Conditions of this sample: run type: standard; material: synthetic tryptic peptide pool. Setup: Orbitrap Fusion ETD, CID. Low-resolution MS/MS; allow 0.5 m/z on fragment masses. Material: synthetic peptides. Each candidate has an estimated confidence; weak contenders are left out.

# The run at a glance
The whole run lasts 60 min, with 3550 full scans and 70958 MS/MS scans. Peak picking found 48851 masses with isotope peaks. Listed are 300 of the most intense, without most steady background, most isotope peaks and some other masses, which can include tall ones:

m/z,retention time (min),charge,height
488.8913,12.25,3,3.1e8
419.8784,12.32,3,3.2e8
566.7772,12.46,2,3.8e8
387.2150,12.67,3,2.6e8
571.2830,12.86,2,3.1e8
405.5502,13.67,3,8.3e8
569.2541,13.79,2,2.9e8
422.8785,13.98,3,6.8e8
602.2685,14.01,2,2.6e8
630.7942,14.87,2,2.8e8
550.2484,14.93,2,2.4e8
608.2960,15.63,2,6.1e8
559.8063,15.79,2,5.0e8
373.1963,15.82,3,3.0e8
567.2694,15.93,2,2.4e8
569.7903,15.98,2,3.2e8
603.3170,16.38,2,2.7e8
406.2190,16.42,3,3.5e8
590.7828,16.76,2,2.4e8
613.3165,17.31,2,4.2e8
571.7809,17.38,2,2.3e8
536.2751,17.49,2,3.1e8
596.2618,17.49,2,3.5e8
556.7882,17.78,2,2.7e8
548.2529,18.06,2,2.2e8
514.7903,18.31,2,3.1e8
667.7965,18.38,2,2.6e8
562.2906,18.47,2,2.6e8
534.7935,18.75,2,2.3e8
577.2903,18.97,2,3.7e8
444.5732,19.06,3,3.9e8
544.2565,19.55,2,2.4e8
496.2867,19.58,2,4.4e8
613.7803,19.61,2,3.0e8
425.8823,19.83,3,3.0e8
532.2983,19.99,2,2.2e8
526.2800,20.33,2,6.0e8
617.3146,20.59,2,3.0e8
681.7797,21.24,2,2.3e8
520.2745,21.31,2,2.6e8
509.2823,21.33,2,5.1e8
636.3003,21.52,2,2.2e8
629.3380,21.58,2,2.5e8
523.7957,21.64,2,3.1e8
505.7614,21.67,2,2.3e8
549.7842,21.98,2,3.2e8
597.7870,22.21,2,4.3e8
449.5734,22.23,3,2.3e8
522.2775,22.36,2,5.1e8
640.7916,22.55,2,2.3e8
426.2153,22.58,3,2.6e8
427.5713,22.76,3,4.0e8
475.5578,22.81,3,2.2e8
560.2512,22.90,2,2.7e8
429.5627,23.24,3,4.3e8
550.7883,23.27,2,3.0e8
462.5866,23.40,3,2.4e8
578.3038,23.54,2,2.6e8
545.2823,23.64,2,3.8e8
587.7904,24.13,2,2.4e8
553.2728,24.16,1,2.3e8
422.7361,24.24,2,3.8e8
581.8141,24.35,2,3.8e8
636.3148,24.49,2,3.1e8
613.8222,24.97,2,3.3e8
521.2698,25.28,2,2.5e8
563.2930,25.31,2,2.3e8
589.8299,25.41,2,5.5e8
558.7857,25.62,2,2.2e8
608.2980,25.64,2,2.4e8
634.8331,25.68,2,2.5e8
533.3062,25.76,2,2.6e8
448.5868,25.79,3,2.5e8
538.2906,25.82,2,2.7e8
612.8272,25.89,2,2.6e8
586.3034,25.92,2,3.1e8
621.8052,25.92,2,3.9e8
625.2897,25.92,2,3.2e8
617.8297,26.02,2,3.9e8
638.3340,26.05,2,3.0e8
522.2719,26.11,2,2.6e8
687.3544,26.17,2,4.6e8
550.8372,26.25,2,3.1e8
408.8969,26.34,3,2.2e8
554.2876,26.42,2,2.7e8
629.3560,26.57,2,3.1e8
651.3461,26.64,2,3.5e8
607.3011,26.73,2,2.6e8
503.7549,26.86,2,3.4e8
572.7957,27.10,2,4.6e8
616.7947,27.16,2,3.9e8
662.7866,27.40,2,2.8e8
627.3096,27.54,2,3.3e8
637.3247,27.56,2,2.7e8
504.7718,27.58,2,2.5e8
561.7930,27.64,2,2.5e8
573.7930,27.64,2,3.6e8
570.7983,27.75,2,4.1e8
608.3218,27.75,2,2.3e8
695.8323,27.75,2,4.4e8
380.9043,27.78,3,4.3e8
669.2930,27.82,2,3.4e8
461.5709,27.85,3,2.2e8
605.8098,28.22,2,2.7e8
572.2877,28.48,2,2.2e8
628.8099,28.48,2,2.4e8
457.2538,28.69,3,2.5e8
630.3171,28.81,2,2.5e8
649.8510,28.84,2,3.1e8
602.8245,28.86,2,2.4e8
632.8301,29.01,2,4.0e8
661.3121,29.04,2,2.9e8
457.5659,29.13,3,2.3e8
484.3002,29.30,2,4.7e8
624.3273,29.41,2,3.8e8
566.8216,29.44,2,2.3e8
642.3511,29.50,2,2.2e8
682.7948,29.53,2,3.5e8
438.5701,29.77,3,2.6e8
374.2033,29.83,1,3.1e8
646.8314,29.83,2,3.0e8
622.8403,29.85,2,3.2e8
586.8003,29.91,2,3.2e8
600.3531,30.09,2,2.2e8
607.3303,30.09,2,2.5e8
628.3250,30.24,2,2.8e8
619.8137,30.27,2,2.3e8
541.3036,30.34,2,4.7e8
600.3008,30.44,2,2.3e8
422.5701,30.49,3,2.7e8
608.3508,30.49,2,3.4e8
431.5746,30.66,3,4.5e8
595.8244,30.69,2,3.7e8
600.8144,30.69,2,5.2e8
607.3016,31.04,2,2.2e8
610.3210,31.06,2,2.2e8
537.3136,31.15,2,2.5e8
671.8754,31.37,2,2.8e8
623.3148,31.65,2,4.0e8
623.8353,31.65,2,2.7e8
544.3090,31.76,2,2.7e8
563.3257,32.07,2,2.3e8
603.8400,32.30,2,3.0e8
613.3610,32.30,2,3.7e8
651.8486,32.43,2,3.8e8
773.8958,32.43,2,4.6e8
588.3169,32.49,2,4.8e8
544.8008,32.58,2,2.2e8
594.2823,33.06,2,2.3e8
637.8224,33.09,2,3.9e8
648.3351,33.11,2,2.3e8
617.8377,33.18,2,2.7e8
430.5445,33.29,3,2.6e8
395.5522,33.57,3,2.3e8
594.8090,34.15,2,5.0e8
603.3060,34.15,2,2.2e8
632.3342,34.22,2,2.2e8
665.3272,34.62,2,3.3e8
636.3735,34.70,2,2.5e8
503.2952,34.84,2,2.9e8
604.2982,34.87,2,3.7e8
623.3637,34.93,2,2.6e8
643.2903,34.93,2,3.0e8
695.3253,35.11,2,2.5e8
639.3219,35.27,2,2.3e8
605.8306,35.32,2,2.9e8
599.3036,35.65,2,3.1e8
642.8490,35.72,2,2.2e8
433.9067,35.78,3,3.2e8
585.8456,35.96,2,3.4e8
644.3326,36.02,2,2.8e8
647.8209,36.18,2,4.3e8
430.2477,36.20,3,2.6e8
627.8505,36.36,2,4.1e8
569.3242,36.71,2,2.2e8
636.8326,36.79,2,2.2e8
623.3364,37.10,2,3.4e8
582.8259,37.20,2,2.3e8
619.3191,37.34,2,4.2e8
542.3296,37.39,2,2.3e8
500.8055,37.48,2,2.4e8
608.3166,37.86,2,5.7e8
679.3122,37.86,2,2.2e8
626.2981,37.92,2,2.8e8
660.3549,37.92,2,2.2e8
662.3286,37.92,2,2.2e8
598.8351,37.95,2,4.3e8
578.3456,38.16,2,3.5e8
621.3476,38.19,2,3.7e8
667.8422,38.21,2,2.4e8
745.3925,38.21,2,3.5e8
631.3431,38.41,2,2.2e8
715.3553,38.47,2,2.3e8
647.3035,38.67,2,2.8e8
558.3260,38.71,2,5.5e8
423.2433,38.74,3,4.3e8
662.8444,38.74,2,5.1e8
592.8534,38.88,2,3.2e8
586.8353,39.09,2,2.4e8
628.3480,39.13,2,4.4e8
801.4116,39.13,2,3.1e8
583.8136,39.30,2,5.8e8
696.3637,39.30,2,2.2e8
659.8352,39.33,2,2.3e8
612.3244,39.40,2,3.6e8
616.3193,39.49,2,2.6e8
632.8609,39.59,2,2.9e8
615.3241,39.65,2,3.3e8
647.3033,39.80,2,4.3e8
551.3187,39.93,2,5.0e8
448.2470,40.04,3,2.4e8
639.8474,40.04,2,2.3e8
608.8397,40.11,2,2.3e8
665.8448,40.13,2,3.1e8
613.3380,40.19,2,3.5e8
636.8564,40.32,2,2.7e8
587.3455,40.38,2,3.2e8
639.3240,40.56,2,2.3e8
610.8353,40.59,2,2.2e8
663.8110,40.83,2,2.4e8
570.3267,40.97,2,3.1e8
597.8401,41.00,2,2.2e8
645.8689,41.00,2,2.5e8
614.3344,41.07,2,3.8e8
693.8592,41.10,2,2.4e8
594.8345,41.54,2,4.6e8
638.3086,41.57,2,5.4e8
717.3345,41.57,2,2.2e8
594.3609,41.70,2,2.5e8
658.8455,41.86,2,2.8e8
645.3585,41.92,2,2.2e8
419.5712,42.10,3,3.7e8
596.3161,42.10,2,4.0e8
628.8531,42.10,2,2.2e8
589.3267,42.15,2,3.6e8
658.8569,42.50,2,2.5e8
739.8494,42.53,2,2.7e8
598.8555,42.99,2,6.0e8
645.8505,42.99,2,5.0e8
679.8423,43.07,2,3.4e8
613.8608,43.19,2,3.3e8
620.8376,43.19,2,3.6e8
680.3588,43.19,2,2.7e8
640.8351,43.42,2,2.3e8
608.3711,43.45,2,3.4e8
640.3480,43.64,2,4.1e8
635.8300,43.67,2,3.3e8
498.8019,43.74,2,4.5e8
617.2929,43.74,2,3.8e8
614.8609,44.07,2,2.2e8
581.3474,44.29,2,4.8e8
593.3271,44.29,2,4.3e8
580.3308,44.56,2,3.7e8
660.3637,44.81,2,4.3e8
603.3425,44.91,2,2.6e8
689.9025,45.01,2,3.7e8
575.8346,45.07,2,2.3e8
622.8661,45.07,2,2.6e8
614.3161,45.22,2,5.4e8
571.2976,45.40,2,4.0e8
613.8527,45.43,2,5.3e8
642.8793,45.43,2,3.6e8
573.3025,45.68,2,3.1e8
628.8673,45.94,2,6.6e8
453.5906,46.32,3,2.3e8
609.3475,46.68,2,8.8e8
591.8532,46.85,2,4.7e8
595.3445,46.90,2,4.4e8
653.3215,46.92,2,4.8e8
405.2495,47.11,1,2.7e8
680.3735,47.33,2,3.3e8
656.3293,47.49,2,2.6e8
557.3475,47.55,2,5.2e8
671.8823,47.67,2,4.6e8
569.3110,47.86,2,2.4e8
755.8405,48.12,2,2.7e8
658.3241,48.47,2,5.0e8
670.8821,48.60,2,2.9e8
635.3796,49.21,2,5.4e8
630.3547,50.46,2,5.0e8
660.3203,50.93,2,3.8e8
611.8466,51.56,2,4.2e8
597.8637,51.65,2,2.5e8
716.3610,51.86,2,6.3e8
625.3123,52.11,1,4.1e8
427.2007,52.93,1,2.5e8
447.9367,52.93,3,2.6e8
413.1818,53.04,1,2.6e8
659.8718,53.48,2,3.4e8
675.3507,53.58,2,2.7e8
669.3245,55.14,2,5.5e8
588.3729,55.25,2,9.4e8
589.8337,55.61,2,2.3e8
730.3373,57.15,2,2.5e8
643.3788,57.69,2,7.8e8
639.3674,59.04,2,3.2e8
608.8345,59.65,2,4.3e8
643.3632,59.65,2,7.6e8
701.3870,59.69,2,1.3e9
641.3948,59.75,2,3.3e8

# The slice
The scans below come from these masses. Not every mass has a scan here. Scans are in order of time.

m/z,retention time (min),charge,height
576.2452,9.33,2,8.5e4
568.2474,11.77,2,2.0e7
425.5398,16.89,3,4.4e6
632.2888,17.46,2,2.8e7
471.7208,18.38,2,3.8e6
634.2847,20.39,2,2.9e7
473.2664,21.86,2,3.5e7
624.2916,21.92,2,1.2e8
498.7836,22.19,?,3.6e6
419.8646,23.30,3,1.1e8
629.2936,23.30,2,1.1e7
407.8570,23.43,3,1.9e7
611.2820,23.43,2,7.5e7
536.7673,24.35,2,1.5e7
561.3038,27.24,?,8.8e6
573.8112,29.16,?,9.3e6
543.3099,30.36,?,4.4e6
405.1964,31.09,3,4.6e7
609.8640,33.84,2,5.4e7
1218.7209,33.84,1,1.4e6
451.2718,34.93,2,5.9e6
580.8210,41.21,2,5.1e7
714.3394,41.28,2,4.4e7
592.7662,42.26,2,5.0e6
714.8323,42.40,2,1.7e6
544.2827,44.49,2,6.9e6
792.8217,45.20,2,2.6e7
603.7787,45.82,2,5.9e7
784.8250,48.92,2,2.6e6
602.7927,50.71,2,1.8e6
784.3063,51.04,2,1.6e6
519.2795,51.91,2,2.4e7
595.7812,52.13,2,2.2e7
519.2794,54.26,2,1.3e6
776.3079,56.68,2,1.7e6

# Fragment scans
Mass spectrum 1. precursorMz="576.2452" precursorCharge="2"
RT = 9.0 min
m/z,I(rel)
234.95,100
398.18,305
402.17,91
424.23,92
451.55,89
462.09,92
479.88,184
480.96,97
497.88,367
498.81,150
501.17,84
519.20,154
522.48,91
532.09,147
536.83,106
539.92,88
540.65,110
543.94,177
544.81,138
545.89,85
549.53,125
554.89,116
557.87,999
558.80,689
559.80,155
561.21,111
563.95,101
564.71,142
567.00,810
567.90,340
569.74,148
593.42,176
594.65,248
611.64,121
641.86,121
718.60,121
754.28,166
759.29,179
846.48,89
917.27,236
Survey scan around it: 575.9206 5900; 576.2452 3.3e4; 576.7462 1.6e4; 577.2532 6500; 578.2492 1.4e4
Call: SM(ox)ASGSGC(cam)PPGK [99%]
Marked peaks: 234.95 = b2, 398.18 = y4, 519.20 = b6-H2O, 567.00 = precursor-H2O²⁺, 754.28 = b8, 759.29 = y8, 846.48 = y9, 917.27 = y10

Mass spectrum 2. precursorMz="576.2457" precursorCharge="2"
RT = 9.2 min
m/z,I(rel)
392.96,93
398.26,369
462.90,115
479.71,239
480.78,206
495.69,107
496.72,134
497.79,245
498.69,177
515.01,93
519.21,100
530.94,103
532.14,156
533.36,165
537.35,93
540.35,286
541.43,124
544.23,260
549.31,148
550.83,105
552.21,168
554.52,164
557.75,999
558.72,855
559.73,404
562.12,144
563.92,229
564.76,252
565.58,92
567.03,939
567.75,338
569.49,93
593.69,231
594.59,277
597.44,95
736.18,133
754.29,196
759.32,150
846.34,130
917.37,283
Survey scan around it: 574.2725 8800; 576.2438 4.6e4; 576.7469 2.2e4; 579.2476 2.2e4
Same precursor as scan 1 and at about the same time. Recurring here: that scan's b8, y4, y8, y9 and y10.
Call: SM(ox)ASGSGC(cam)PPGK [99%]
Marked peaks: 398.26 = y4, 519.21 = b6-H2O, 537.35 = b6, 540.35 = y5-H2O, 541.43 = y5-H2O isotope, 567.03 = precursor-H2O²⁺, 736.18 = b8-H2O, 754.29 = b8, 759.32 = y8, 846.34 = y9, 917.37 = y10

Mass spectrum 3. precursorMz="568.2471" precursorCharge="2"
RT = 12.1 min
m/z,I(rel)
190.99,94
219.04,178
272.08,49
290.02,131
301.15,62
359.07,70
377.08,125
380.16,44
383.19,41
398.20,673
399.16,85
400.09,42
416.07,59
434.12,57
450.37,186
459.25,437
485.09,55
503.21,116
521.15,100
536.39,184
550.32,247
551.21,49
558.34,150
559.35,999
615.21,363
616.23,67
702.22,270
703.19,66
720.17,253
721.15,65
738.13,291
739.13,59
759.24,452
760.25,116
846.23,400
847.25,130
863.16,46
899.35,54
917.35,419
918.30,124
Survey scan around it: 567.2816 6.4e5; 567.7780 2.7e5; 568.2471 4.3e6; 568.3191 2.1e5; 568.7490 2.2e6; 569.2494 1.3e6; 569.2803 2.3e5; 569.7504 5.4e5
Against scan 1, the neutral mass is about 16.00 Da lighter. Recurring here: scan 1's y4, y8, y9 and y10. Shifted by that mass: scan 1's b2 to 219.04, b8 to 738.13.
Call: SMASGSGC(cam)PPGK [99%]
Marked peaks: 190.99 = a2, 219.04 = b2, 272.08 = b3-H2O, 290.02 = b3, 301.15 = y3, 359.07 = b4-H2O, 377.08 = b4, 398.20 = y4, 399.16 = y4 isotope, 416.07 = b5-H2O, 434.12 = b5, 450.37 = y10-H2O²⁺, 459.25 = y10²⁺, 503.21 = b6-H2O, 521.15 = b6, 558.34 = y5, 559.35 = precursor-H2O²⁺, 615.21 = y6, 616.23 = y6 isotope, 702.22 = y7, 703.19 = y7 isotope, 720.17 = b8-H2O, 721.15 = b8-H2O isotope, 738.13 = b8, 739.13 = b8 isotope, 759.24 = y8, 760.25 = y8 isotope, 846.23 = y9, 847.25 = y9 isotope, 899.35 = y10-H2O, 917.35 = y10, 918.30 = y10 isotope

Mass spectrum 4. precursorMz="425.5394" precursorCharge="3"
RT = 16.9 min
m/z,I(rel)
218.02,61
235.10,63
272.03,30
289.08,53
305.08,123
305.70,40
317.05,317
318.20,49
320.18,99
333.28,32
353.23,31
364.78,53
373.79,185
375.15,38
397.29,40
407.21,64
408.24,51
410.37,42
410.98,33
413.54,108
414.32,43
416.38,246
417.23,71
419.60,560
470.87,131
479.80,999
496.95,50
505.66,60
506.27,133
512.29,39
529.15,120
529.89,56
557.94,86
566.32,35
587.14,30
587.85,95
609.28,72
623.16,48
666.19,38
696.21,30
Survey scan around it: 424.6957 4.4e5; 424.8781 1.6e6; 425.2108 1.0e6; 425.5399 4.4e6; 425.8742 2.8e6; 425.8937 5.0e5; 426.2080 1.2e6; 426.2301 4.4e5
Call: C(cam)GVPDHPHLSR [99%]
Marked peaks: 218.02 = b2, 289.08 = a3, 305.08 = y5²⁺, 317.05 = b3, 320.18 = y8³⁺, 373.79 = y6²⁺, 375.15 = y3, 419.60 = precursor-H2O³⁺, 470.87 = y8-H2O²⁺, 479.80 = y8²⁺, 512.29 = y4, 529.15 = b5 or y9²⁺, 557.94 = y10²⁺, 609.28 = y5, 666.19 = b6

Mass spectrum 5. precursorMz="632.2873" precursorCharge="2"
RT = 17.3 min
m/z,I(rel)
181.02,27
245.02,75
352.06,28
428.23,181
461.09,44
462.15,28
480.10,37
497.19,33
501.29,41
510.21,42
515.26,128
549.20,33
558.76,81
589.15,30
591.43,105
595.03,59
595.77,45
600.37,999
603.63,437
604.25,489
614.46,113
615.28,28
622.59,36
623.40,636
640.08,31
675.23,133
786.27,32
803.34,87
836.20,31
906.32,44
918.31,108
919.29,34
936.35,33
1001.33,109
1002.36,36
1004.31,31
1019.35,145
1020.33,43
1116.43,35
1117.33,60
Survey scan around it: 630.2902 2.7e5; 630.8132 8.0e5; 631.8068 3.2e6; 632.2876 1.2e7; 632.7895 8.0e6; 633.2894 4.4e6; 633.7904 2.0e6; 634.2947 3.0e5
Call: M(ox)PTDQC(cam)SPALK [99%]
Marked peaks: 245.02 = b2, 428.23 = y4, 461.09 = b4, 497.19 = y5-H2O, 510.21 = y9²⁺, 515.26 = y5, 558.76 = y10²⁺, 589.15 = b5, 623.40 = precursor-H2O²⁺, 675.23 = y6, 786.27 = y7-NH3, 803.34 = y7, 836.20 = b7, 918.31 = y8, 919.29 = y8 isotope, 1001.33 = y9-H2O, 1004.31 = b9, 1019.35 = y9, 1020.33 = y9 isotope, 1116.43 = y10, 1117.33 = b10

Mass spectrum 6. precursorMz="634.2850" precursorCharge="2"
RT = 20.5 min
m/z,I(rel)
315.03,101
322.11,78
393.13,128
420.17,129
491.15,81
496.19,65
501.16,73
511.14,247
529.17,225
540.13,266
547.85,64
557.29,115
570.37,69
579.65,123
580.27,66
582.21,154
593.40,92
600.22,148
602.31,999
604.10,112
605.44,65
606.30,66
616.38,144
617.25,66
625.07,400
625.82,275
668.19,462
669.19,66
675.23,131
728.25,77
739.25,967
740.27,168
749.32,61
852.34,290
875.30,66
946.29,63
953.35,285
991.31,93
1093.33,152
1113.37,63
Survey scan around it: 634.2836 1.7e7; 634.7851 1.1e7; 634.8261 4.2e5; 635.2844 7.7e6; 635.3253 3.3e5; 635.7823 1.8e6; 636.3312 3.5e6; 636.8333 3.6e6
Call: GPC(cam)TLAQM(ox)AM(ox)R [99%]
Marked peaks: 315.03 = b3, 322.11 = y2, 393.13 = y3, 501.16 = a5, 511.14 = b5-H2O, 529.17 = b5, 540.13 = y4, 557.29 = y9²⁺, 582.21 = b6-H2O, 600.22 = b6, 625.07 = precursor-H2O²⁺, 668.19 = y5, 669.19 = y5 isotope, 728.25 = b7, 739.25 = y6, 740.27 = y6 isotope, 852.34 = y7, 875.30 = b8, 946.29 = b9, 953.35 = y8, 1093.33 = b10, 1113.37 = y9

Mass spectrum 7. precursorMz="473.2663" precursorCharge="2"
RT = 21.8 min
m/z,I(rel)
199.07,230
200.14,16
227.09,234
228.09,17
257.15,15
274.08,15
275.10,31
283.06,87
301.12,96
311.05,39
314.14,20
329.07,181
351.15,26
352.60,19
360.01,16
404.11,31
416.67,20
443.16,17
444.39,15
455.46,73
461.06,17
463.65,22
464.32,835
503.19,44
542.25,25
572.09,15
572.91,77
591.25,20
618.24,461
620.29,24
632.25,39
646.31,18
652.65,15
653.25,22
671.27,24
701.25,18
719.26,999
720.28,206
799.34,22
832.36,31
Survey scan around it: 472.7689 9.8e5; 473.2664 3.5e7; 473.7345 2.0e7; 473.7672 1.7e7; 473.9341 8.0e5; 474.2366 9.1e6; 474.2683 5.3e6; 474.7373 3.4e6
Call: LLSEVEQK [99%]
Marked peaks: 199.07 = a2, 227.09 = b2, 275.10 = y2, 351.15 = y6-H2O²⁺, 404.11 = y3, 443.16 = b4, 464.32 = precursor-H2O²⁺, 503.19 = y4, 542.25 = b5, 632.25 = y5, 653.25 = b6-H2O, 671.27 = b6, 719.26 = y6, 720.28 = y6 isotope, 799.34 = b7, 832.36 = y7

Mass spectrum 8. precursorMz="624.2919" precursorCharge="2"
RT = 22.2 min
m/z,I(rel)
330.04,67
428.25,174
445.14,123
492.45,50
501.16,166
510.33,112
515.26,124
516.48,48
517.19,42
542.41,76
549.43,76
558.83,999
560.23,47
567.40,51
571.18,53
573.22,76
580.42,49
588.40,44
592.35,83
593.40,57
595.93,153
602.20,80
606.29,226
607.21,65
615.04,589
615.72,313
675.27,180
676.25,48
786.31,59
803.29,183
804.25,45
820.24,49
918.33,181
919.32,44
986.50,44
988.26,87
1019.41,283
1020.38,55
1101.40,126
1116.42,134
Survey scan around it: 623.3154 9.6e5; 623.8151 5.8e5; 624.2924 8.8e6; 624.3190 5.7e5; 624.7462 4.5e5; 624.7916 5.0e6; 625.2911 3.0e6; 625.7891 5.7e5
Relative to scan 5, this peptide measures about 15.99 Da lighter. Recurring here: scan 5's y5, y6, y7, y8, y9, y9²⁺, y10 and y10²⁺. Moved by the same mass: that scan's b4 to 445.14, b5 to 573.22, b7 to 820.24, b9 to 988.26, b10 to 1101.40.
Call: MPTDQC(cam)SPALK [99%]
Marked peaks: 330.04 = b3, 428.25 = y4, 445.14 = b4, 501.16 = y9-H2O²⁺, 510.33 = y9²⁺, 515.26 = y5, 558.83 = y10²⁺, 573.22 = b5, 615.04 = precursor-H2O²⁺, 675.27 = y6, 676.25 = y6 isotope, 786.31 = y7-NH3, 803.29 = y7, 804.25 = y7 isotope, 820.24 = b7, 918.33 = y8, 919.32 = y8 isotope, 988.26 = b9, 1019.41 = y9, 1020.38 = y9 isotope, 1101.40 = b10, 1116.42 = y10

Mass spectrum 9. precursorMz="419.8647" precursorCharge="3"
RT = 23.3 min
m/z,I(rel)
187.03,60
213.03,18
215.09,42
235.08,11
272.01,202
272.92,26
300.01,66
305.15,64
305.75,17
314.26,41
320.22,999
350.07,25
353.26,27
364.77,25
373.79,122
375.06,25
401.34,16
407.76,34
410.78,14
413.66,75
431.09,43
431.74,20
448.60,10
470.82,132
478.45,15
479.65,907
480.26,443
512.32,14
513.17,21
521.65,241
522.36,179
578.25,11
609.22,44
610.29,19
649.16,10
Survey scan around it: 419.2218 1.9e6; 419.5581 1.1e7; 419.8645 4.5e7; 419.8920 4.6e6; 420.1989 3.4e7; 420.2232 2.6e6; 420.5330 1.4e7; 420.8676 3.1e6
Compared with scan 4, the neutral mass is about 17.02 Da lighter. The peaks in common include scan 4's y3, y5, y5²⁺, y8²⁺ and y8³⁺. Shifted by that mass: scan 4's b3 to 300.01, b6 to 649.16.
Call: C(pyrocam)GVPDHPHLSR [70%]
Marked peaks: 272.01 = a3, 300.01 = b3, 305.15 = y5²⁺, 320.22 = y8³⁺, 373.79 = y6²⁺ or b7²⁺, 375.06 = y3, 431.09 = y7²⁺, 470.82 = y8-H2O²⁺, 479.65 = y8²⁺, 609.22 = y5, 610.29 = y5 isotope, 649.16 = b6

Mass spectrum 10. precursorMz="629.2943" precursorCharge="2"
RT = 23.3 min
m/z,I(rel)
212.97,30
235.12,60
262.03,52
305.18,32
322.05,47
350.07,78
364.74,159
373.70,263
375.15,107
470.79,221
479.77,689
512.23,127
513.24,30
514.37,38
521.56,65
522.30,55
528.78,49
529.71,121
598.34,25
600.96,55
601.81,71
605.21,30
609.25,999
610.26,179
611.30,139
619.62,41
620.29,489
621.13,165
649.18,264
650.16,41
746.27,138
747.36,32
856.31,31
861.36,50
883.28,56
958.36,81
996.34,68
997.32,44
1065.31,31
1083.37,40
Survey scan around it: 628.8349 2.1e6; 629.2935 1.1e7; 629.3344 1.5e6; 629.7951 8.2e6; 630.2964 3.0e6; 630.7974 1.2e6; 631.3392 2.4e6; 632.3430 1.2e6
Against scan 4, this peptide measures about 17.02 Da lighter. The peaks in common include scan 4's y3, y4, y5, y5²⁺ and y8²⁺. Moved by the same mass: that scan's b6 to 649.18.
Call: C(pyrocam)GVPDHPHLSR [75%]
Marked peaks: 262.03 = y2, 305.18 = y5²⁺, 364.74 = y6-H2O²⁺ or b7-H2O²⁺, 373.70 = y6²⁺ or b7²⁺, 375.15 = y3, 470.79 = y8-H2O²⁺, 479.77 = y8²⁺, 512.23 = y4, 513.24 = y4 isotope, 529.71 = y9²⁺, 609.25 = y5, 610.26 = y5 isotope, 620.29 = precursor-H2O²⁺, 649.18 = b6, 650.16 = b6 isotope, 746.27 = y6 or b7, 861.36 = y7, 883.28 = b8, 958.36 = y8, 996.34 = b9, 997.32 = b9 isotope, 1065.31 = b10-H2O, 1083.37 = b10

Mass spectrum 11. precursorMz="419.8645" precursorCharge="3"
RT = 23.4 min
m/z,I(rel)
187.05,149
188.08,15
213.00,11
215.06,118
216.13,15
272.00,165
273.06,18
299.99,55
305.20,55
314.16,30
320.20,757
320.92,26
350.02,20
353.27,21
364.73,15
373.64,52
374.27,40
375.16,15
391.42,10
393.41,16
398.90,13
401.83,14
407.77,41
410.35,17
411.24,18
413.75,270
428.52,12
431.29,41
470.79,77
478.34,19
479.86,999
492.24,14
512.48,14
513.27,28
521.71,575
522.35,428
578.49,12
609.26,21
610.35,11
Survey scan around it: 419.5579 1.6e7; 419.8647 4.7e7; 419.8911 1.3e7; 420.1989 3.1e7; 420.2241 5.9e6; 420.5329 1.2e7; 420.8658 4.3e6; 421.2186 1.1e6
Compared with scan 4, this peptide measures about 17.02 Da lighter. Recurring here: scan 4's y5, y5²⁺, y8²⁺ and y8³⁺. Moved by the same mass: scan 4's b3 to 299.99.
Call: C(pyrocam)GVPDHPHLSR [70%]
Marked peaks: 272.00 = a3, 299.99 = b3, 305.20 = y5²⁺, 320.20 = y8³⁺, 431.29 = y7²⁺, 470.79 = y8-H2O²⁺, 479.86 = y8²⁺, 609.26 = y5

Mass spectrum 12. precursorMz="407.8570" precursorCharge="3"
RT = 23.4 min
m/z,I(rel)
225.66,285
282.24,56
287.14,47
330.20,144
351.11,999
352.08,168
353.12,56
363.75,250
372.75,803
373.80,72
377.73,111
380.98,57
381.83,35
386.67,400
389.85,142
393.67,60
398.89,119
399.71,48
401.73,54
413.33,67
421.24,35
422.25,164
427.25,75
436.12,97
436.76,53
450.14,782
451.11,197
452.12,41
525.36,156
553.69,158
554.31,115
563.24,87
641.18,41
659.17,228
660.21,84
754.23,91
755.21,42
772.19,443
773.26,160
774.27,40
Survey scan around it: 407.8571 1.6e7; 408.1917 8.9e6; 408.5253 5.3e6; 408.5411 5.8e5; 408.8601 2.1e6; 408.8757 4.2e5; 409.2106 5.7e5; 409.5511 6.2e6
Call: N(deam)GAHYDIVGM(ox)K [98%]
Marked peaks: 225.66 = y4²⁺, 282.24 = y5²⁺, 330.20 = b6²⁺, 351.11 = y3, 352.08 = y3 isotope, 377.73 = b7-H2O²⁺, 380.98 = b4, 386.67 = b7²⁺, 421.24 = y7²⁺, 427.25 = b8-H2O²⁺, 436.12 = b8²⁺, 450.14 = y4, 451.11 = y4 isotope, 525.36 = y9²⁺, 553.69 = y10²⁺, 563.24 = y5, 641.18 = b6-H2O, 659.17 = b6, 660.21 = b6 isotope, 754.23 = b7-H2O, 772.19 = b7, 773.26 = b7 isotope

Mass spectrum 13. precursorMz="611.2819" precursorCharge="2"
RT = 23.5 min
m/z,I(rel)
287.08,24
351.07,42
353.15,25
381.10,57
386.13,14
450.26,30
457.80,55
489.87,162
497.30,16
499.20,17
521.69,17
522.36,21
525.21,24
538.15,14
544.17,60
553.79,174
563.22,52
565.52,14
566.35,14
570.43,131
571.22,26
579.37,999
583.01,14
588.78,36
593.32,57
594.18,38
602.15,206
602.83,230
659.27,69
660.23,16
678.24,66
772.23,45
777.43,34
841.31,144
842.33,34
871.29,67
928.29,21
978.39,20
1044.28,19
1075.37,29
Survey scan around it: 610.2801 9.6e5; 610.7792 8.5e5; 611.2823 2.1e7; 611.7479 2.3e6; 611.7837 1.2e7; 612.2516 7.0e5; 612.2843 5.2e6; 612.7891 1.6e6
The same neutral mass as scan 12, at another charge and at about the same time. Recurring here: scan 12's b4, b6, b7, y3, y4, y5, y9²⁺ and y10²⁺.
Call: N(deam)GAHYDIVGM(ox)K [99%]
Marked peaks: 351.07 = y3, 353.15 = a4, 381.10 = b4, 450.26 = y4, 489.87 = y8²⁺, 525.21 = y9²⁺, 544.17 = b5, 553.79 = y10²⁺, 563.22 = y5, 602.15 = precursor-H2O²⁺, 659.27 = b6, 678.24 = y6, 772.23 = b7, 841.31 = y7, 842.33 = y7 isotope, 871.29 = b8, 928.29 = b9, 1075.37 = b10

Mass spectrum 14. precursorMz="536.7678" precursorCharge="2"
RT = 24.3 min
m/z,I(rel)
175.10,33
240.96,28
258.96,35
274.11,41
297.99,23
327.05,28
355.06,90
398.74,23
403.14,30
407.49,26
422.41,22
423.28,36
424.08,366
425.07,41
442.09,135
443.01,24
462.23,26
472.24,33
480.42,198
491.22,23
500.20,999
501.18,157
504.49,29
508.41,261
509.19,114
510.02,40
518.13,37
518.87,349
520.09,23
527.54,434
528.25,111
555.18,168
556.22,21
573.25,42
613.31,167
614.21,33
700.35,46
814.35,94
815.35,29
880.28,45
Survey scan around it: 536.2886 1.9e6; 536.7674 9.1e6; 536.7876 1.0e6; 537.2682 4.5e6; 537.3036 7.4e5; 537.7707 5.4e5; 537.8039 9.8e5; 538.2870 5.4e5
Call: EEGGSLPEVR [99%]
Marked peaks: 175.10 = y1, 240.96 = b2-H2O, 258.96 = b2, 274.11 = y2, 297.99 = b3-H2O, 355.06 = b4-H2O, 403.14 = y3, 442.09 = b5-H2O, 443.01 = b5-H2O isotope, 472.24 = y9²⁺, 500.20 = y4, 501.18 = y4 isotope, 527.54 = precursor-H2O²⁺, 555.18 = b6-H2O, 556.22 = b6-H2O isotope, 573.25 = b6, 613.31 = y5, 614.21 = y5 isotope, 700.35 = y6, 814.35 = y8, 815.35 = y8 isotope, 880.28 = b9-H2O

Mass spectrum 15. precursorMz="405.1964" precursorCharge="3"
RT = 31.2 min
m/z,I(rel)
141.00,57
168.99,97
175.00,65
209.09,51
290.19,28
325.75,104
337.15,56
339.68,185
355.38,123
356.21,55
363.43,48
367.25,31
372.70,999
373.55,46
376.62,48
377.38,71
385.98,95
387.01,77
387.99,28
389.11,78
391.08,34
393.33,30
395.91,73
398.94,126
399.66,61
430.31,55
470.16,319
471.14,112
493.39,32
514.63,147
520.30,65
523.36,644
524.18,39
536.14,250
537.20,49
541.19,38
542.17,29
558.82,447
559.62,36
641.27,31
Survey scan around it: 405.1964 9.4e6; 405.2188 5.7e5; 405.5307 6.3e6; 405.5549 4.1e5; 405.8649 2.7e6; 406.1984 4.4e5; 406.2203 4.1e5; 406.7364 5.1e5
Call: PAWDAHFVDR [99%]
Marked peaks: 141.00 = a2, 168.99 = b2, 175.00 = y1, 290.19 = y2, 339.68 = b6²⁺, 372.70 = y6²⁺, 389.11 = y3, 430.31 = y7²⁺, 470.16 = b4, 471.14 = b4 isotope, 514.63 = y8-NH3²⁺ or y8-H2O²⁺, 520.30 = b9²⁺, 523.36 = y8²⁺, 536.14 = y4, 537.20 = y4 isotope, 541.19 = b5, 558.82 = y9²⁺

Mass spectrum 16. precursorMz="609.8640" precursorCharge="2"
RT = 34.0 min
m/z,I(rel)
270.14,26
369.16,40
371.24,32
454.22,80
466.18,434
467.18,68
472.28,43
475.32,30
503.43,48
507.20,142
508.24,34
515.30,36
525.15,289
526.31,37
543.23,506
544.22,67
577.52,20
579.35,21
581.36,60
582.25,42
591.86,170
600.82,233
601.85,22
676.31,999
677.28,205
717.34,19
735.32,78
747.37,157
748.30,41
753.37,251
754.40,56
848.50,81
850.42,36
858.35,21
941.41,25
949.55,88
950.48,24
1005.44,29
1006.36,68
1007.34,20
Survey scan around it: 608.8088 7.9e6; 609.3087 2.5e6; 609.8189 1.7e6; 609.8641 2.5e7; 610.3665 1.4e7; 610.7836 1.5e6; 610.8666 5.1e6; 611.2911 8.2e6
Call: GLVTTAPLPPPR [99%]
Marked peaks: 270.14 = b3, 369.16 = y3, 371.24 = b4, 454.22 = b5-H2O, 466.18 = y4, 467.18 = y4 isotope, 472.28 = b5, 475.32 = y9²⁺, 515.30 = a6, 525.15 = b6-H2O or y10²⁺, 543.23 = b6, 544.22 = b6 isotope, 579.35 = y5, 581.36 = y11²⁺, 600.82 = precursor-H2O²⁺, 676.31 = y6, 677.28 = y6 isotope, 735.32 = b8-H2O, 747.37 = y7, 748.30 = y7 isotope, 753.37 = b8, 754.40 = b8 isotope, 848.50 = y8, 850.42 = b9, 949.55 = y9, 950.48 = y9 isotope

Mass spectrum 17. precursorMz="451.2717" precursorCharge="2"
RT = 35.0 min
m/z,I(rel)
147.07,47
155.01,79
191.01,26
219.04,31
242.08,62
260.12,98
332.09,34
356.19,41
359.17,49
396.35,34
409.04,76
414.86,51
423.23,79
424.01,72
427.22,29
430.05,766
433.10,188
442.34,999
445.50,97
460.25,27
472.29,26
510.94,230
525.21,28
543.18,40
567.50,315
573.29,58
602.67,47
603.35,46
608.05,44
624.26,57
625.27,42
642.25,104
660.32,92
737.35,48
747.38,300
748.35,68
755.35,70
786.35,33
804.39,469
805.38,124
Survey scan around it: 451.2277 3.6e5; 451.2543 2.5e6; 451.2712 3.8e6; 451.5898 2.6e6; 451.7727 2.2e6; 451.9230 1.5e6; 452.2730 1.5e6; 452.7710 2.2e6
Call: PGSSTLVLK [99%]
Marked peaks: 147.07 = y1, 155.01 = b2, 260.12 = y2, 359.17 = y3, 430.05 = b5, 442.34 = precursor-H2O²⁺, 472.29 = y4, 525.21 = b6-H2O, 543.18 = b6, 573.29 = y5, 624.26 = b7-H2O, 642.25 = b7, 660.32 = y6, 737.35 = b8-H2O, 747.38 = y7, 748.35 = y7 isotope, 755.35 = b8, 786.35 = y8-H2O, 804.39 = y8, 805.38 = y8 isotope

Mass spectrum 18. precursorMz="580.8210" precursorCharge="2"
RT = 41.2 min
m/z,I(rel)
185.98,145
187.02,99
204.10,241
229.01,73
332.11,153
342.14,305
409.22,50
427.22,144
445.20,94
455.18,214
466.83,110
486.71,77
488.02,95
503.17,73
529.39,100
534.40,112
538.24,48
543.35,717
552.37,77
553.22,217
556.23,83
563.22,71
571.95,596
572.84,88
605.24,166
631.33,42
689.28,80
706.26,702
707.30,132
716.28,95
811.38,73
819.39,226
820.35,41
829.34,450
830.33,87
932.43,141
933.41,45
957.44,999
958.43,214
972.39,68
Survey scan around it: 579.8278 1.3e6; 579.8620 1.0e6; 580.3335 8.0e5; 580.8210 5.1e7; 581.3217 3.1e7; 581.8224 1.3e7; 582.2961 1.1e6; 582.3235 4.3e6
Call: LDLITC(cam)LKQG [99%]
Marked peaks: 185.98 = y2-H2O, 204.10 = y2, 229.01 = b2, 332.11 = y3, 342.14 = b3, 427.22 = a4 or y4-H2O, 445.20 = y4, 455.18 = b4, 466.83 = y8²⁺, 538.24 = b5-H2O, 543.35 = b9²⁺, 556.23 = b5, 571.95 = precursor-H2O²⁺, 605.24 = y5, 689.28 = y6-NH3, 706.26 = y6, 707.30 = y6 isotope, 716.28 = b6, 811.38 = b7-H2O, 819.39 = y7, 820.35 = y7 isotope, 829.34 = b7, 830.33 = b7 isotope, 932.43 = y8, 933.41 = y8 isotope, 957.44 = b8, 958.43 = b8 isotope

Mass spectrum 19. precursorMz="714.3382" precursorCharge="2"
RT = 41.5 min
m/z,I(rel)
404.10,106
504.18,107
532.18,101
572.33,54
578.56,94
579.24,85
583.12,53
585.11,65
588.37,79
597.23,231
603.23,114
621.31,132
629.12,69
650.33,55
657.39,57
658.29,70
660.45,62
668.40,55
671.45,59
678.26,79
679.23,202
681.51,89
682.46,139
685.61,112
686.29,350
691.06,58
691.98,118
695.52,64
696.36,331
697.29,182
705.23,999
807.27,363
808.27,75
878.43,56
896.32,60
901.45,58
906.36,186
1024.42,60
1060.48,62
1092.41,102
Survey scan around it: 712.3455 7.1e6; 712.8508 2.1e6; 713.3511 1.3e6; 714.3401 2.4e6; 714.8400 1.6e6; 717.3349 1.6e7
Call: SFTWVQFQNDR [99%]
Marked peaks: 404.10 = y3, 504.18 = b4-H2O, 532.18 = y4, 597.23 = y9²⁺, 603.23 = b5-H2O, 621.31 = b5, 679.23 = y5, 705.23 = precursor-H2O²⁺, 807.27 = y6, 808.27 = y6 isotope, 878.43 = b7-H2O, 896.32 = b7, 906.36 = y7, 1024.42 = b8, 1092.41 = y8

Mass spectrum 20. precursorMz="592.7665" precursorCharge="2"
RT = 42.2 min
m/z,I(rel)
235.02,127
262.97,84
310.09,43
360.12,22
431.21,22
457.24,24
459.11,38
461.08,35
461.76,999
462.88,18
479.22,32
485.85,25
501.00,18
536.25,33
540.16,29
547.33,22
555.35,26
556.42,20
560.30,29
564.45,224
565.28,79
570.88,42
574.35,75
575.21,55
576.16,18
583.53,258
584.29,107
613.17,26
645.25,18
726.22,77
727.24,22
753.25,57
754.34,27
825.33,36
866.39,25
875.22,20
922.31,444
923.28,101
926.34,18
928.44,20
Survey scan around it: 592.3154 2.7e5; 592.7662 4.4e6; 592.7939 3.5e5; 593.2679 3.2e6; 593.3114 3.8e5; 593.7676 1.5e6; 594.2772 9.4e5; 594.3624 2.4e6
Call: DFPVWDDYK [99%]
Marked peaks: 235.02 = a2, 262.97 = b2, 310.09 = y2, 360.12 = b3, 431.21 = a4, 459.11 = b4, 461.76 = y7²⁺, 540.16 = y4, 583.53 = precursor-H2O²⁺, 645.25 = b5, 726.22 = y5, 727.24 = y5 isotope, 825.33 = y6, 875.22 = b7, 922.31 = y7, 923.28 = y7 isotope

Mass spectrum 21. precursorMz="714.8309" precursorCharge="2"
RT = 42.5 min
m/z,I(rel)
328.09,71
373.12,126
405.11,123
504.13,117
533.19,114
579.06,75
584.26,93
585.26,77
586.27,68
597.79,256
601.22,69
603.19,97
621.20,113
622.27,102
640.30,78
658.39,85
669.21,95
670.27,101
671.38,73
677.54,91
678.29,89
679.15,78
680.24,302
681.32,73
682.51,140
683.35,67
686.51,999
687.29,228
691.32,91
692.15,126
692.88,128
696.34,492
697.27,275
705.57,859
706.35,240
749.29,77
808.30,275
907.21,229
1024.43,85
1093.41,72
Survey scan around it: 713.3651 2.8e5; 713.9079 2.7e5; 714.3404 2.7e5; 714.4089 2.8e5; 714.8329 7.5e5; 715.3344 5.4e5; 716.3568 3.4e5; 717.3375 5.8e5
Call: SFTWVQFQN(deam)DR [95%]
Marked peaks: 405.11 = y3, 504.13 = b4-H2O, 533.19 = y4, 597.79 = y9²⁺, 603.19 = b5-H2O, 621.20 = b5, 680.24 = y5, 681.32 = y5 isotope, 705.57 = precursor-H2O²⁺, 749.29 = b6, 808.30 = y6, 1024.43 = b8, 1093.41 = y8

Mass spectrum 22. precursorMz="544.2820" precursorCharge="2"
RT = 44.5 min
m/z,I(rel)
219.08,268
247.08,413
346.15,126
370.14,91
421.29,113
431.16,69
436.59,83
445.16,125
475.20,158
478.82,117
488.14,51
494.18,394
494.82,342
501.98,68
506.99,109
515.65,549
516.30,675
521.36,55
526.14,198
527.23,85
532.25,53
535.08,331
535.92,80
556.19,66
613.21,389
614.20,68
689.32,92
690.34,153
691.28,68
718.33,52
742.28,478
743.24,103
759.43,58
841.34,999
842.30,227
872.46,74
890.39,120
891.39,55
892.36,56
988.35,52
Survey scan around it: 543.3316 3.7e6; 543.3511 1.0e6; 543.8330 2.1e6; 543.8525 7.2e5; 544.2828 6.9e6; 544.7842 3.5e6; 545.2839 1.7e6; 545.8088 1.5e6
Call: VFVEGWTHL [99%]
Marked peaks: 219.08 = a2, 247.08 = b2, 346.15 = b3, 370.14 = y3, 421.29 = y7²⁺, 475.20 = b4, 478.82 = b8²⁺, 494.82 = y8²⁺, 532.25 = b5, 535.08 = precursor-H2O²⁺, 556.19 = y4, 613.21 = y5, 614.20 = y5 isotope, 690.34 = a6, 718.33 = b6, 742.28 = y6, 743.24 = y6 isotope, 841.34 = y7, 842.30 = y7 isotope, 988.35 = y8

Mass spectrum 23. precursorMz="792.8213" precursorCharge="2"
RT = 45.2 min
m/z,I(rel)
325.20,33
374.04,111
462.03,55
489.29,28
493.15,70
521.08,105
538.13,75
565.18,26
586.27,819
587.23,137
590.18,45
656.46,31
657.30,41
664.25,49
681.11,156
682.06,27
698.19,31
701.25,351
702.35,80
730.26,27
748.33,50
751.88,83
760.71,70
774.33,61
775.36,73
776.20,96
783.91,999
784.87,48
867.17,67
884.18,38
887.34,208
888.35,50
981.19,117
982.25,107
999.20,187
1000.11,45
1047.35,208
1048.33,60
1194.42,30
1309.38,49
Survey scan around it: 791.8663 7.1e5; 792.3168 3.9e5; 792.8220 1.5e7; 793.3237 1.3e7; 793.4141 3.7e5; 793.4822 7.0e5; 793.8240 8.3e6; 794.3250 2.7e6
Call: QM(ox)DFC(cam)WDPWQR [99%]
Marked peaks: 374.04 = b3-NH3, 489.29 = y3, 521.08 = b4-NH3, 538.13 = b4, 586.27 = y4, 587.23 = y4 isotope, 681.11 = b5-NH3, 682.06 = b5-NH3 isotope, 698.19 = b5, 701.25 = y5, 702.35 = y5 isotope, 783.91 = precursor-H2O²⁺, 867.17 = b6-NH3, 884.18 = b6, 887.34 = y6, 888.35 = y6 isotope, 981.19 = b7-H2O, 999.20 = b7, 1000.11 = b7 isotope, 1047.35 = y7, 1048.33 = y7 isotope, 1194.42 = y8, 1309.38 = y9

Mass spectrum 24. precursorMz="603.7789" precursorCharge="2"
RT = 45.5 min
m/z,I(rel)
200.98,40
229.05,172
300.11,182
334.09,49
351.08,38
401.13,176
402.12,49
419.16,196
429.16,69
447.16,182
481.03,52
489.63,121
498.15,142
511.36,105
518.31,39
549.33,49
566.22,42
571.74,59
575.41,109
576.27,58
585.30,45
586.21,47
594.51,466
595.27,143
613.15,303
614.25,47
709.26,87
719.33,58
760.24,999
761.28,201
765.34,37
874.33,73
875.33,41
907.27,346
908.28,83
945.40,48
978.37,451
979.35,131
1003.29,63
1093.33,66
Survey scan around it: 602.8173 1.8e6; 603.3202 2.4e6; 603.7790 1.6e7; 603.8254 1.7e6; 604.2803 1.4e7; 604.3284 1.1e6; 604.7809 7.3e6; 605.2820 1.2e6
Call: LDAFFDFM(ox)GK [99%]
Marked peaks: 200.98 = a2, 229.05 = b2, 300.11 = b3, 334.09 = y3-NH3, 351.08 = y3, 419.16 = a4, 429.16 = b4-H2O, 447.16 = b4, 489.63 = y8²⁺, 498.15 = y4, 566.22 = a5, 594.51 = precursor-H2O²⁺, 613.15 = y5, 614.25 = y5 isotope, 709.26 = b6, 760.24 = y6, 761.28 = y6 isotope, 907.27 = y7, 908.28 = y7 isotope, 978.37 = y8, 979.35 = y8 isotope, 1003.29 = b8, 1093.33 = y9

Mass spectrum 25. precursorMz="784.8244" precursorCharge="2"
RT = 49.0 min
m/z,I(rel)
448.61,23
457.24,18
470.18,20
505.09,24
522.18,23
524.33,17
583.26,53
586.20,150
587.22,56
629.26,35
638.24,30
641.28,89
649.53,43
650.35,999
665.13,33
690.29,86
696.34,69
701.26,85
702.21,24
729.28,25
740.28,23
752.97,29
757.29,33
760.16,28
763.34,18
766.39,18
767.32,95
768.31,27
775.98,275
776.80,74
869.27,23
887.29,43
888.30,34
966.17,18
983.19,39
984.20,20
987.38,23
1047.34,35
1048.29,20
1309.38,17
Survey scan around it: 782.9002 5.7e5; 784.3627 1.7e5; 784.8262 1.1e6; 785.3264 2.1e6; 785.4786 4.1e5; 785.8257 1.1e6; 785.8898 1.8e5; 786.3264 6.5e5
Compared with scan 23, this peptide measures about 15.99 Da lighter. The peaks in common include that scan's y4, y5, y6 and y7. Shifted by that mass: scan 23's b4 to 522.18, b7 to 983.19.
Call: QMDFC(cam)WDPWQR [99%]
Marked peaks: 505.09 = b4-NH3, 522.18 = b4, 586.20 = y4, 587.22 = y4 isotope, 665.13 = b5-NH3, 701.26 = y5, 702.21 = y5 isotope, 775.98 = precursor-H2O²⁺, 869.27 = y6-H2O, 887.29 = y6, 966.17 = b7-NH3, 983.19 = b7, 984.20 = b7 isotope, 1047.34 = y7, 1048.29 = y7 isotope

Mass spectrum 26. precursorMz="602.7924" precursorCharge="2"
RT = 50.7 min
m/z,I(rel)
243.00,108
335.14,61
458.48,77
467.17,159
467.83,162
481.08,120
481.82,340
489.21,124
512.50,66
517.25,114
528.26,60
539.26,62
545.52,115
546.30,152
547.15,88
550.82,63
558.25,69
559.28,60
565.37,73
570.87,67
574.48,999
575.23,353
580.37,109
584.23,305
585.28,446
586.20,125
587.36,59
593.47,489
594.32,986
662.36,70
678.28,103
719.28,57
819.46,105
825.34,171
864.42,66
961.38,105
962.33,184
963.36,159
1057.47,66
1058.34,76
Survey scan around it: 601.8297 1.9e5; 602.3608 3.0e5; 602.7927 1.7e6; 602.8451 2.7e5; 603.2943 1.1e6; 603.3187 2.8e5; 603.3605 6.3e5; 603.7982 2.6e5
Call: NGAHYDIVGMK [99%]
Marked peaks: 243.00 = b3, 335.14 = y3, 481.82 = y8²⁺, 517.25 = y9²⁺, 593.47 = precursor-H2O²⁺, 662.36 = y6, 825.34 = y7, 962.33 = y8, 1058.34 = b10

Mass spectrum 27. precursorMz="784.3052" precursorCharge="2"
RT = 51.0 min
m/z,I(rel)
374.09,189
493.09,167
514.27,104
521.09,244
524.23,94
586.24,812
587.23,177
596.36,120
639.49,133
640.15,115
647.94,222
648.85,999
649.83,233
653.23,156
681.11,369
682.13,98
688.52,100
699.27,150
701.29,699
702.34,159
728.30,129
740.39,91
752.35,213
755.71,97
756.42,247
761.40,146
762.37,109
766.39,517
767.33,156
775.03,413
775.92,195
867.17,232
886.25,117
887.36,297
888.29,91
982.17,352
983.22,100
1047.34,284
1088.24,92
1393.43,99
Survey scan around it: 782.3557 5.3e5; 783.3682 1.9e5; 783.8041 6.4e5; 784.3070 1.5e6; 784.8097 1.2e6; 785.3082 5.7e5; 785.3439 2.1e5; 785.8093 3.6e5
Relative to scan 23, the neutral mass is about 17.03 Da lighter. Recurring here: scan 23's y4, y5, y6 and y7. Shifted by that mass: scan 23's b4 to 521.09, b5 to 681.11, b6 to 867.17, b7 to 982.17.
Call: (pyro)-QM(ox)DFC(cam)WDPWQR [99%]
Marked peaks: 374.09 = b3, 493.09 = a4, 521.09 = b4, 524.23 = y7²⁺, 586.24 = y4, 587.23 = y4 isotope, 681.11 = b5, 682.13 = b5 isotope, 701.29 = y5, 702.34 = y5 isotope, 775.03 = precursor-H2O²⁺, 867.17 = b6, 887.36 = y6, 888.29 = y6 isotope, 982.17 = b7, 983.22 = b7 isotope, 1047.34 = y7, 1393.43 = b10

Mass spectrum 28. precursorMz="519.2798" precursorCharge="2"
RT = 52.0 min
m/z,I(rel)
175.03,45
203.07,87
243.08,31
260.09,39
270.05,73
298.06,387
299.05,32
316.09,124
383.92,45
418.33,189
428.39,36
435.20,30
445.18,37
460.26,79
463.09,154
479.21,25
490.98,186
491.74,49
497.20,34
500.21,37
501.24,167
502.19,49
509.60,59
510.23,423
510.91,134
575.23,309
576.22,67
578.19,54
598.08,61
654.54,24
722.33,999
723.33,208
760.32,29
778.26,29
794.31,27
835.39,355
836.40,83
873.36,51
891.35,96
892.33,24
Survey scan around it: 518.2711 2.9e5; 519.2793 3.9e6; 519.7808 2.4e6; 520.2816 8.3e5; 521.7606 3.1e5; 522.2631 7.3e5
Call: SDLFDSLLK [55%] / SLDFDSLLK [20%]
Two adjacent residues could be the other way round.
Marked peaks for the first candidate: 175.03 = a2, 203.07 = b2, 243.08 = y2-NH3, 260.09 = y2, 298.06 = b3-H2O, 316.09 = b3, 418.33 = y7²⁺, 435.20 = a4, 445.18 = b4-H2O, 460.26 = y4, 463.09 = b4, 510.23 = precursor-H2O²⁺, 575.23 = y5, 576.22 = y5 isotope, 578.19 = b5, 722.33 = y6, 723.33 = y6 isotope, 760.32 = b7-H2O, 778.26 = b7, 835.39 = y7, 836.40 = y7 isotope, 873.36 = b8-H2O, 891.35 = b8, 892.33 = b8 isotope

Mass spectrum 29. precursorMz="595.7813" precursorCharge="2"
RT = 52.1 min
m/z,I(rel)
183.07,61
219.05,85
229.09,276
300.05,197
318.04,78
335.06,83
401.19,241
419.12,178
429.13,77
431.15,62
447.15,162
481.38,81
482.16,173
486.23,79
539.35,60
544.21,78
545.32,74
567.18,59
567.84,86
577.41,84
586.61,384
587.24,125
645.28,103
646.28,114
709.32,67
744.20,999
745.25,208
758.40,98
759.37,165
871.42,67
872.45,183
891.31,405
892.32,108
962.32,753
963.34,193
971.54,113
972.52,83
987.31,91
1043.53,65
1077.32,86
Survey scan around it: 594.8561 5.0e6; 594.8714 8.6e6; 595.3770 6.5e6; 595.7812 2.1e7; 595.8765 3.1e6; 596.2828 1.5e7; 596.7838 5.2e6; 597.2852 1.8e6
Against scan 24, the neutral mass is about 16.00 Da lighter. Shared peaks include that scan's b2, b3, b4 and b6. Moved by the same mass: that scan's b8 to 987.31, y3 to 335.06, y4 to 482.16, y6 to 744.20, y7 to 891.31.
Call: LDAFFDFMGK [99%]
Marked peaks: 229.09 = b2, 300.05 = b3, 318.04 = y3-NH3, 335.06 = y3, 419.12 = a4, 429.13 = b4-H2O, 447.15 = b4, 482.16 = y4, 539.35 = y9²⁺, 586.61 = precursor-H2O²⁺, 709.32 = b6, 744.20 = y6, 745.25 = y6 isotope, 891.31 = y7, 892.32 = y7 isotope, 962.32 = y8, 963.34 = y8 isotope, 987.31 = b8, 1077.32 = y9

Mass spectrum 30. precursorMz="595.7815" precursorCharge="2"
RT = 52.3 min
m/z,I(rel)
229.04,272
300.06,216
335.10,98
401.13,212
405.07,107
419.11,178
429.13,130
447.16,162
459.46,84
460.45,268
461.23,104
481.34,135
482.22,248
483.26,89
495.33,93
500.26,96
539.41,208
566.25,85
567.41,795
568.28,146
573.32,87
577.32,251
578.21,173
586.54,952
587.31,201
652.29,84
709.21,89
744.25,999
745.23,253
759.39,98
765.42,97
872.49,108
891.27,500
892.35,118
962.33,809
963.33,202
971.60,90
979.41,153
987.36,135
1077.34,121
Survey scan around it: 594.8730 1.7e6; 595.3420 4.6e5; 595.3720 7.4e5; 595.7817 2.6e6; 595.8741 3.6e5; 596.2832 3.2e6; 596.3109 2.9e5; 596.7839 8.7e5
Same precursor as scan 29 and at about the same time. Shared peaks include scan 29's b8, y3, y4, y6, y7, y8, y9 and y9²⁺.
Call: LDAFFDFMGK [99%]
Marked peaks: 229.04 = b2, 300.06 = b3, 335.10 = y3, 419.11 = a4, 429.13 = b4-H2O, 447.16 = b4, 482.22 = y4, 483.26 = y4 isotope, 539.41 = y9²⁺, 566.25 = a5, 586.54 = precursor-H2O²⁺, 709.21 = b6, 744.25 = y6, 745.23 = y6 isotope, 891.27 = y7, 892.35 = y7 isotope, 962.33 = y8, 963.33 = y8 isotope, 987.36 = b8, 1077.34 = y9

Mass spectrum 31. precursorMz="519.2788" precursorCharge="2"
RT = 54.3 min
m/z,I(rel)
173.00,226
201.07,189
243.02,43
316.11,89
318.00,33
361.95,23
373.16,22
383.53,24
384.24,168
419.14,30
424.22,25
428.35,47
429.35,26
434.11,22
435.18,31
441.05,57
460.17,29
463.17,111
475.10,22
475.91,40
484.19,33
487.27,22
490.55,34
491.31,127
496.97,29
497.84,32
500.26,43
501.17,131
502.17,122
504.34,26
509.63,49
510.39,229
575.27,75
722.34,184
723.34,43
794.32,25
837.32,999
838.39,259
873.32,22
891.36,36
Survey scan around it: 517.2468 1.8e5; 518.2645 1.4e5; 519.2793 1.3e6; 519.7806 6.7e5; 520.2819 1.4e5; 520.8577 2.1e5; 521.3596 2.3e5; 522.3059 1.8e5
Call: SLDFDSLLK [99%]
Marked peaks: 173.00 = a2, 201.07 = b2, 243.02 = y2-NH3, 316.11 = b3, 373.16 = y3, 419.14 = y7²⁺, 435.18 = a4, 460.17 = y4, 463.17 = b4, 510.39 = precursor-H2O²⁺, 575.27 = y5, 722.34 = y6, 723.34 = y6 isotope, 837.32 = y7, 838.39 = y7 isotope, 873.32 = b8-H2O, 891.36 = b8

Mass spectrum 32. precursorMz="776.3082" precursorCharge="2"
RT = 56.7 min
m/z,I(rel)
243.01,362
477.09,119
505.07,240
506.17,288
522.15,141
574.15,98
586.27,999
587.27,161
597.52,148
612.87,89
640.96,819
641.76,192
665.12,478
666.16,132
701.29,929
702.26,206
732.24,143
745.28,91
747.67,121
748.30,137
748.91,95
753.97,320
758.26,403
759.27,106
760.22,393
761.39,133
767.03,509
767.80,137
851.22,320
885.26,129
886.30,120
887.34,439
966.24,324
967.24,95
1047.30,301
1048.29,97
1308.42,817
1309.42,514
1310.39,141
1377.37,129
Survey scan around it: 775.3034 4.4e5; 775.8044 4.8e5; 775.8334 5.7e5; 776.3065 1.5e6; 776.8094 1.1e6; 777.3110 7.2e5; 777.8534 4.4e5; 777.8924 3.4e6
Compared with scan 27, the neutral mass is about 15.99 Da lighter. The peaks in common include scan 27's y4, y5, y6 and y7. Shifted by that mass: that scan's b4 to 505.07, b5 to 665.12, b6 to 851.22, b7 to 966.24, b10 to 1377.37.
Call: (pyro)-QMDFC(cam)WDPWQR [99%]
Marked peaks: 243.01 = b2, 477.09 = a4, 505.07 = b4, 586.27 = y4, 587.27 = y4 isotope, 665.12 = b5, 666.16 = b5 isotope, 701.29 = y5, 702.26 = y5 isotope, 767.03 = precursor-H2O²⁺, 851.22 = b6, 887.34 = y6, 966.24 = b7, 967.24 = b7 isotope, 1047.30 = y7, 1048.29 = y7 isotope, 1377.37 = b10

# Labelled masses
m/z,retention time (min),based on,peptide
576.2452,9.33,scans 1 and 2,SM(ox)ASGSGC(cam)PPGK
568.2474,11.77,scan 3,SMASGSGC(cam)PPGK
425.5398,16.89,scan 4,C(cam)GVPDHPHLSR
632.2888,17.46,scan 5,M(ox)PTDQC(cam)SPALK
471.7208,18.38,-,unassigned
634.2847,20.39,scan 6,GPC(cam)TLAQM(ox)AM(ox)R
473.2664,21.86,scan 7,LLSEVEQK
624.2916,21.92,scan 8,MPTDQC(cam)SPALK
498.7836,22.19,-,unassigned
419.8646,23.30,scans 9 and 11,C(pyrocam)GVPDHPHLSR (uncertain)
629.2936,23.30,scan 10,C(pyrocam)GVPDHPHLSR (uncertain)
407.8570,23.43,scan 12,N(deam)GAHYDIVGM(ox)K
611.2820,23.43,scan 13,N(deam)GAHYDIVGM(ox)K
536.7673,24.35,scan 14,EEGGSLPEVR
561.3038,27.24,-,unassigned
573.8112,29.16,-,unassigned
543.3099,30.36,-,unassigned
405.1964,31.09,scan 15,PAWDAHFVDR
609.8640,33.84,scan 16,GLVTTAPLPPPR
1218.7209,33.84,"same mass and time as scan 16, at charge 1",GLVTTAPLPPPR
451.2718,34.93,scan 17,PGSSTLVLK
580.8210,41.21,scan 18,LDLITC(cam)LKQG
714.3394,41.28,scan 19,SFTWVQFQNDR
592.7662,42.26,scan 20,DFPVWDDYK
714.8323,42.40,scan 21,SFTWVQFQN(deam)DR
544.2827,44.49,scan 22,VFVEGWTHL
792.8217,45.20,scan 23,QM(ox)DFC(cam)WDPWQR
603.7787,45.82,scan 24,LDAFFDFM(ox)GK
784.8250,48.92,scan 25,QMDFC(cam)WDPWQR
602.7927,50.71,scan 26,NGAHYDIVGMK
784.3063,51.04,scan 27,(pyro)-QM(ox)DFC(cam)WDPWQR
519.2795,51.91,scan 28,SDLFDSLLK (uncertain)
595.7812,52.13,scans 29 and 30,LDAFFDFMGK
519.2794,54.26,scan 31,SLDFDSLLK
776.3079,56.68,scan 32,(pyro)-QMDFC(cam)WDPWQR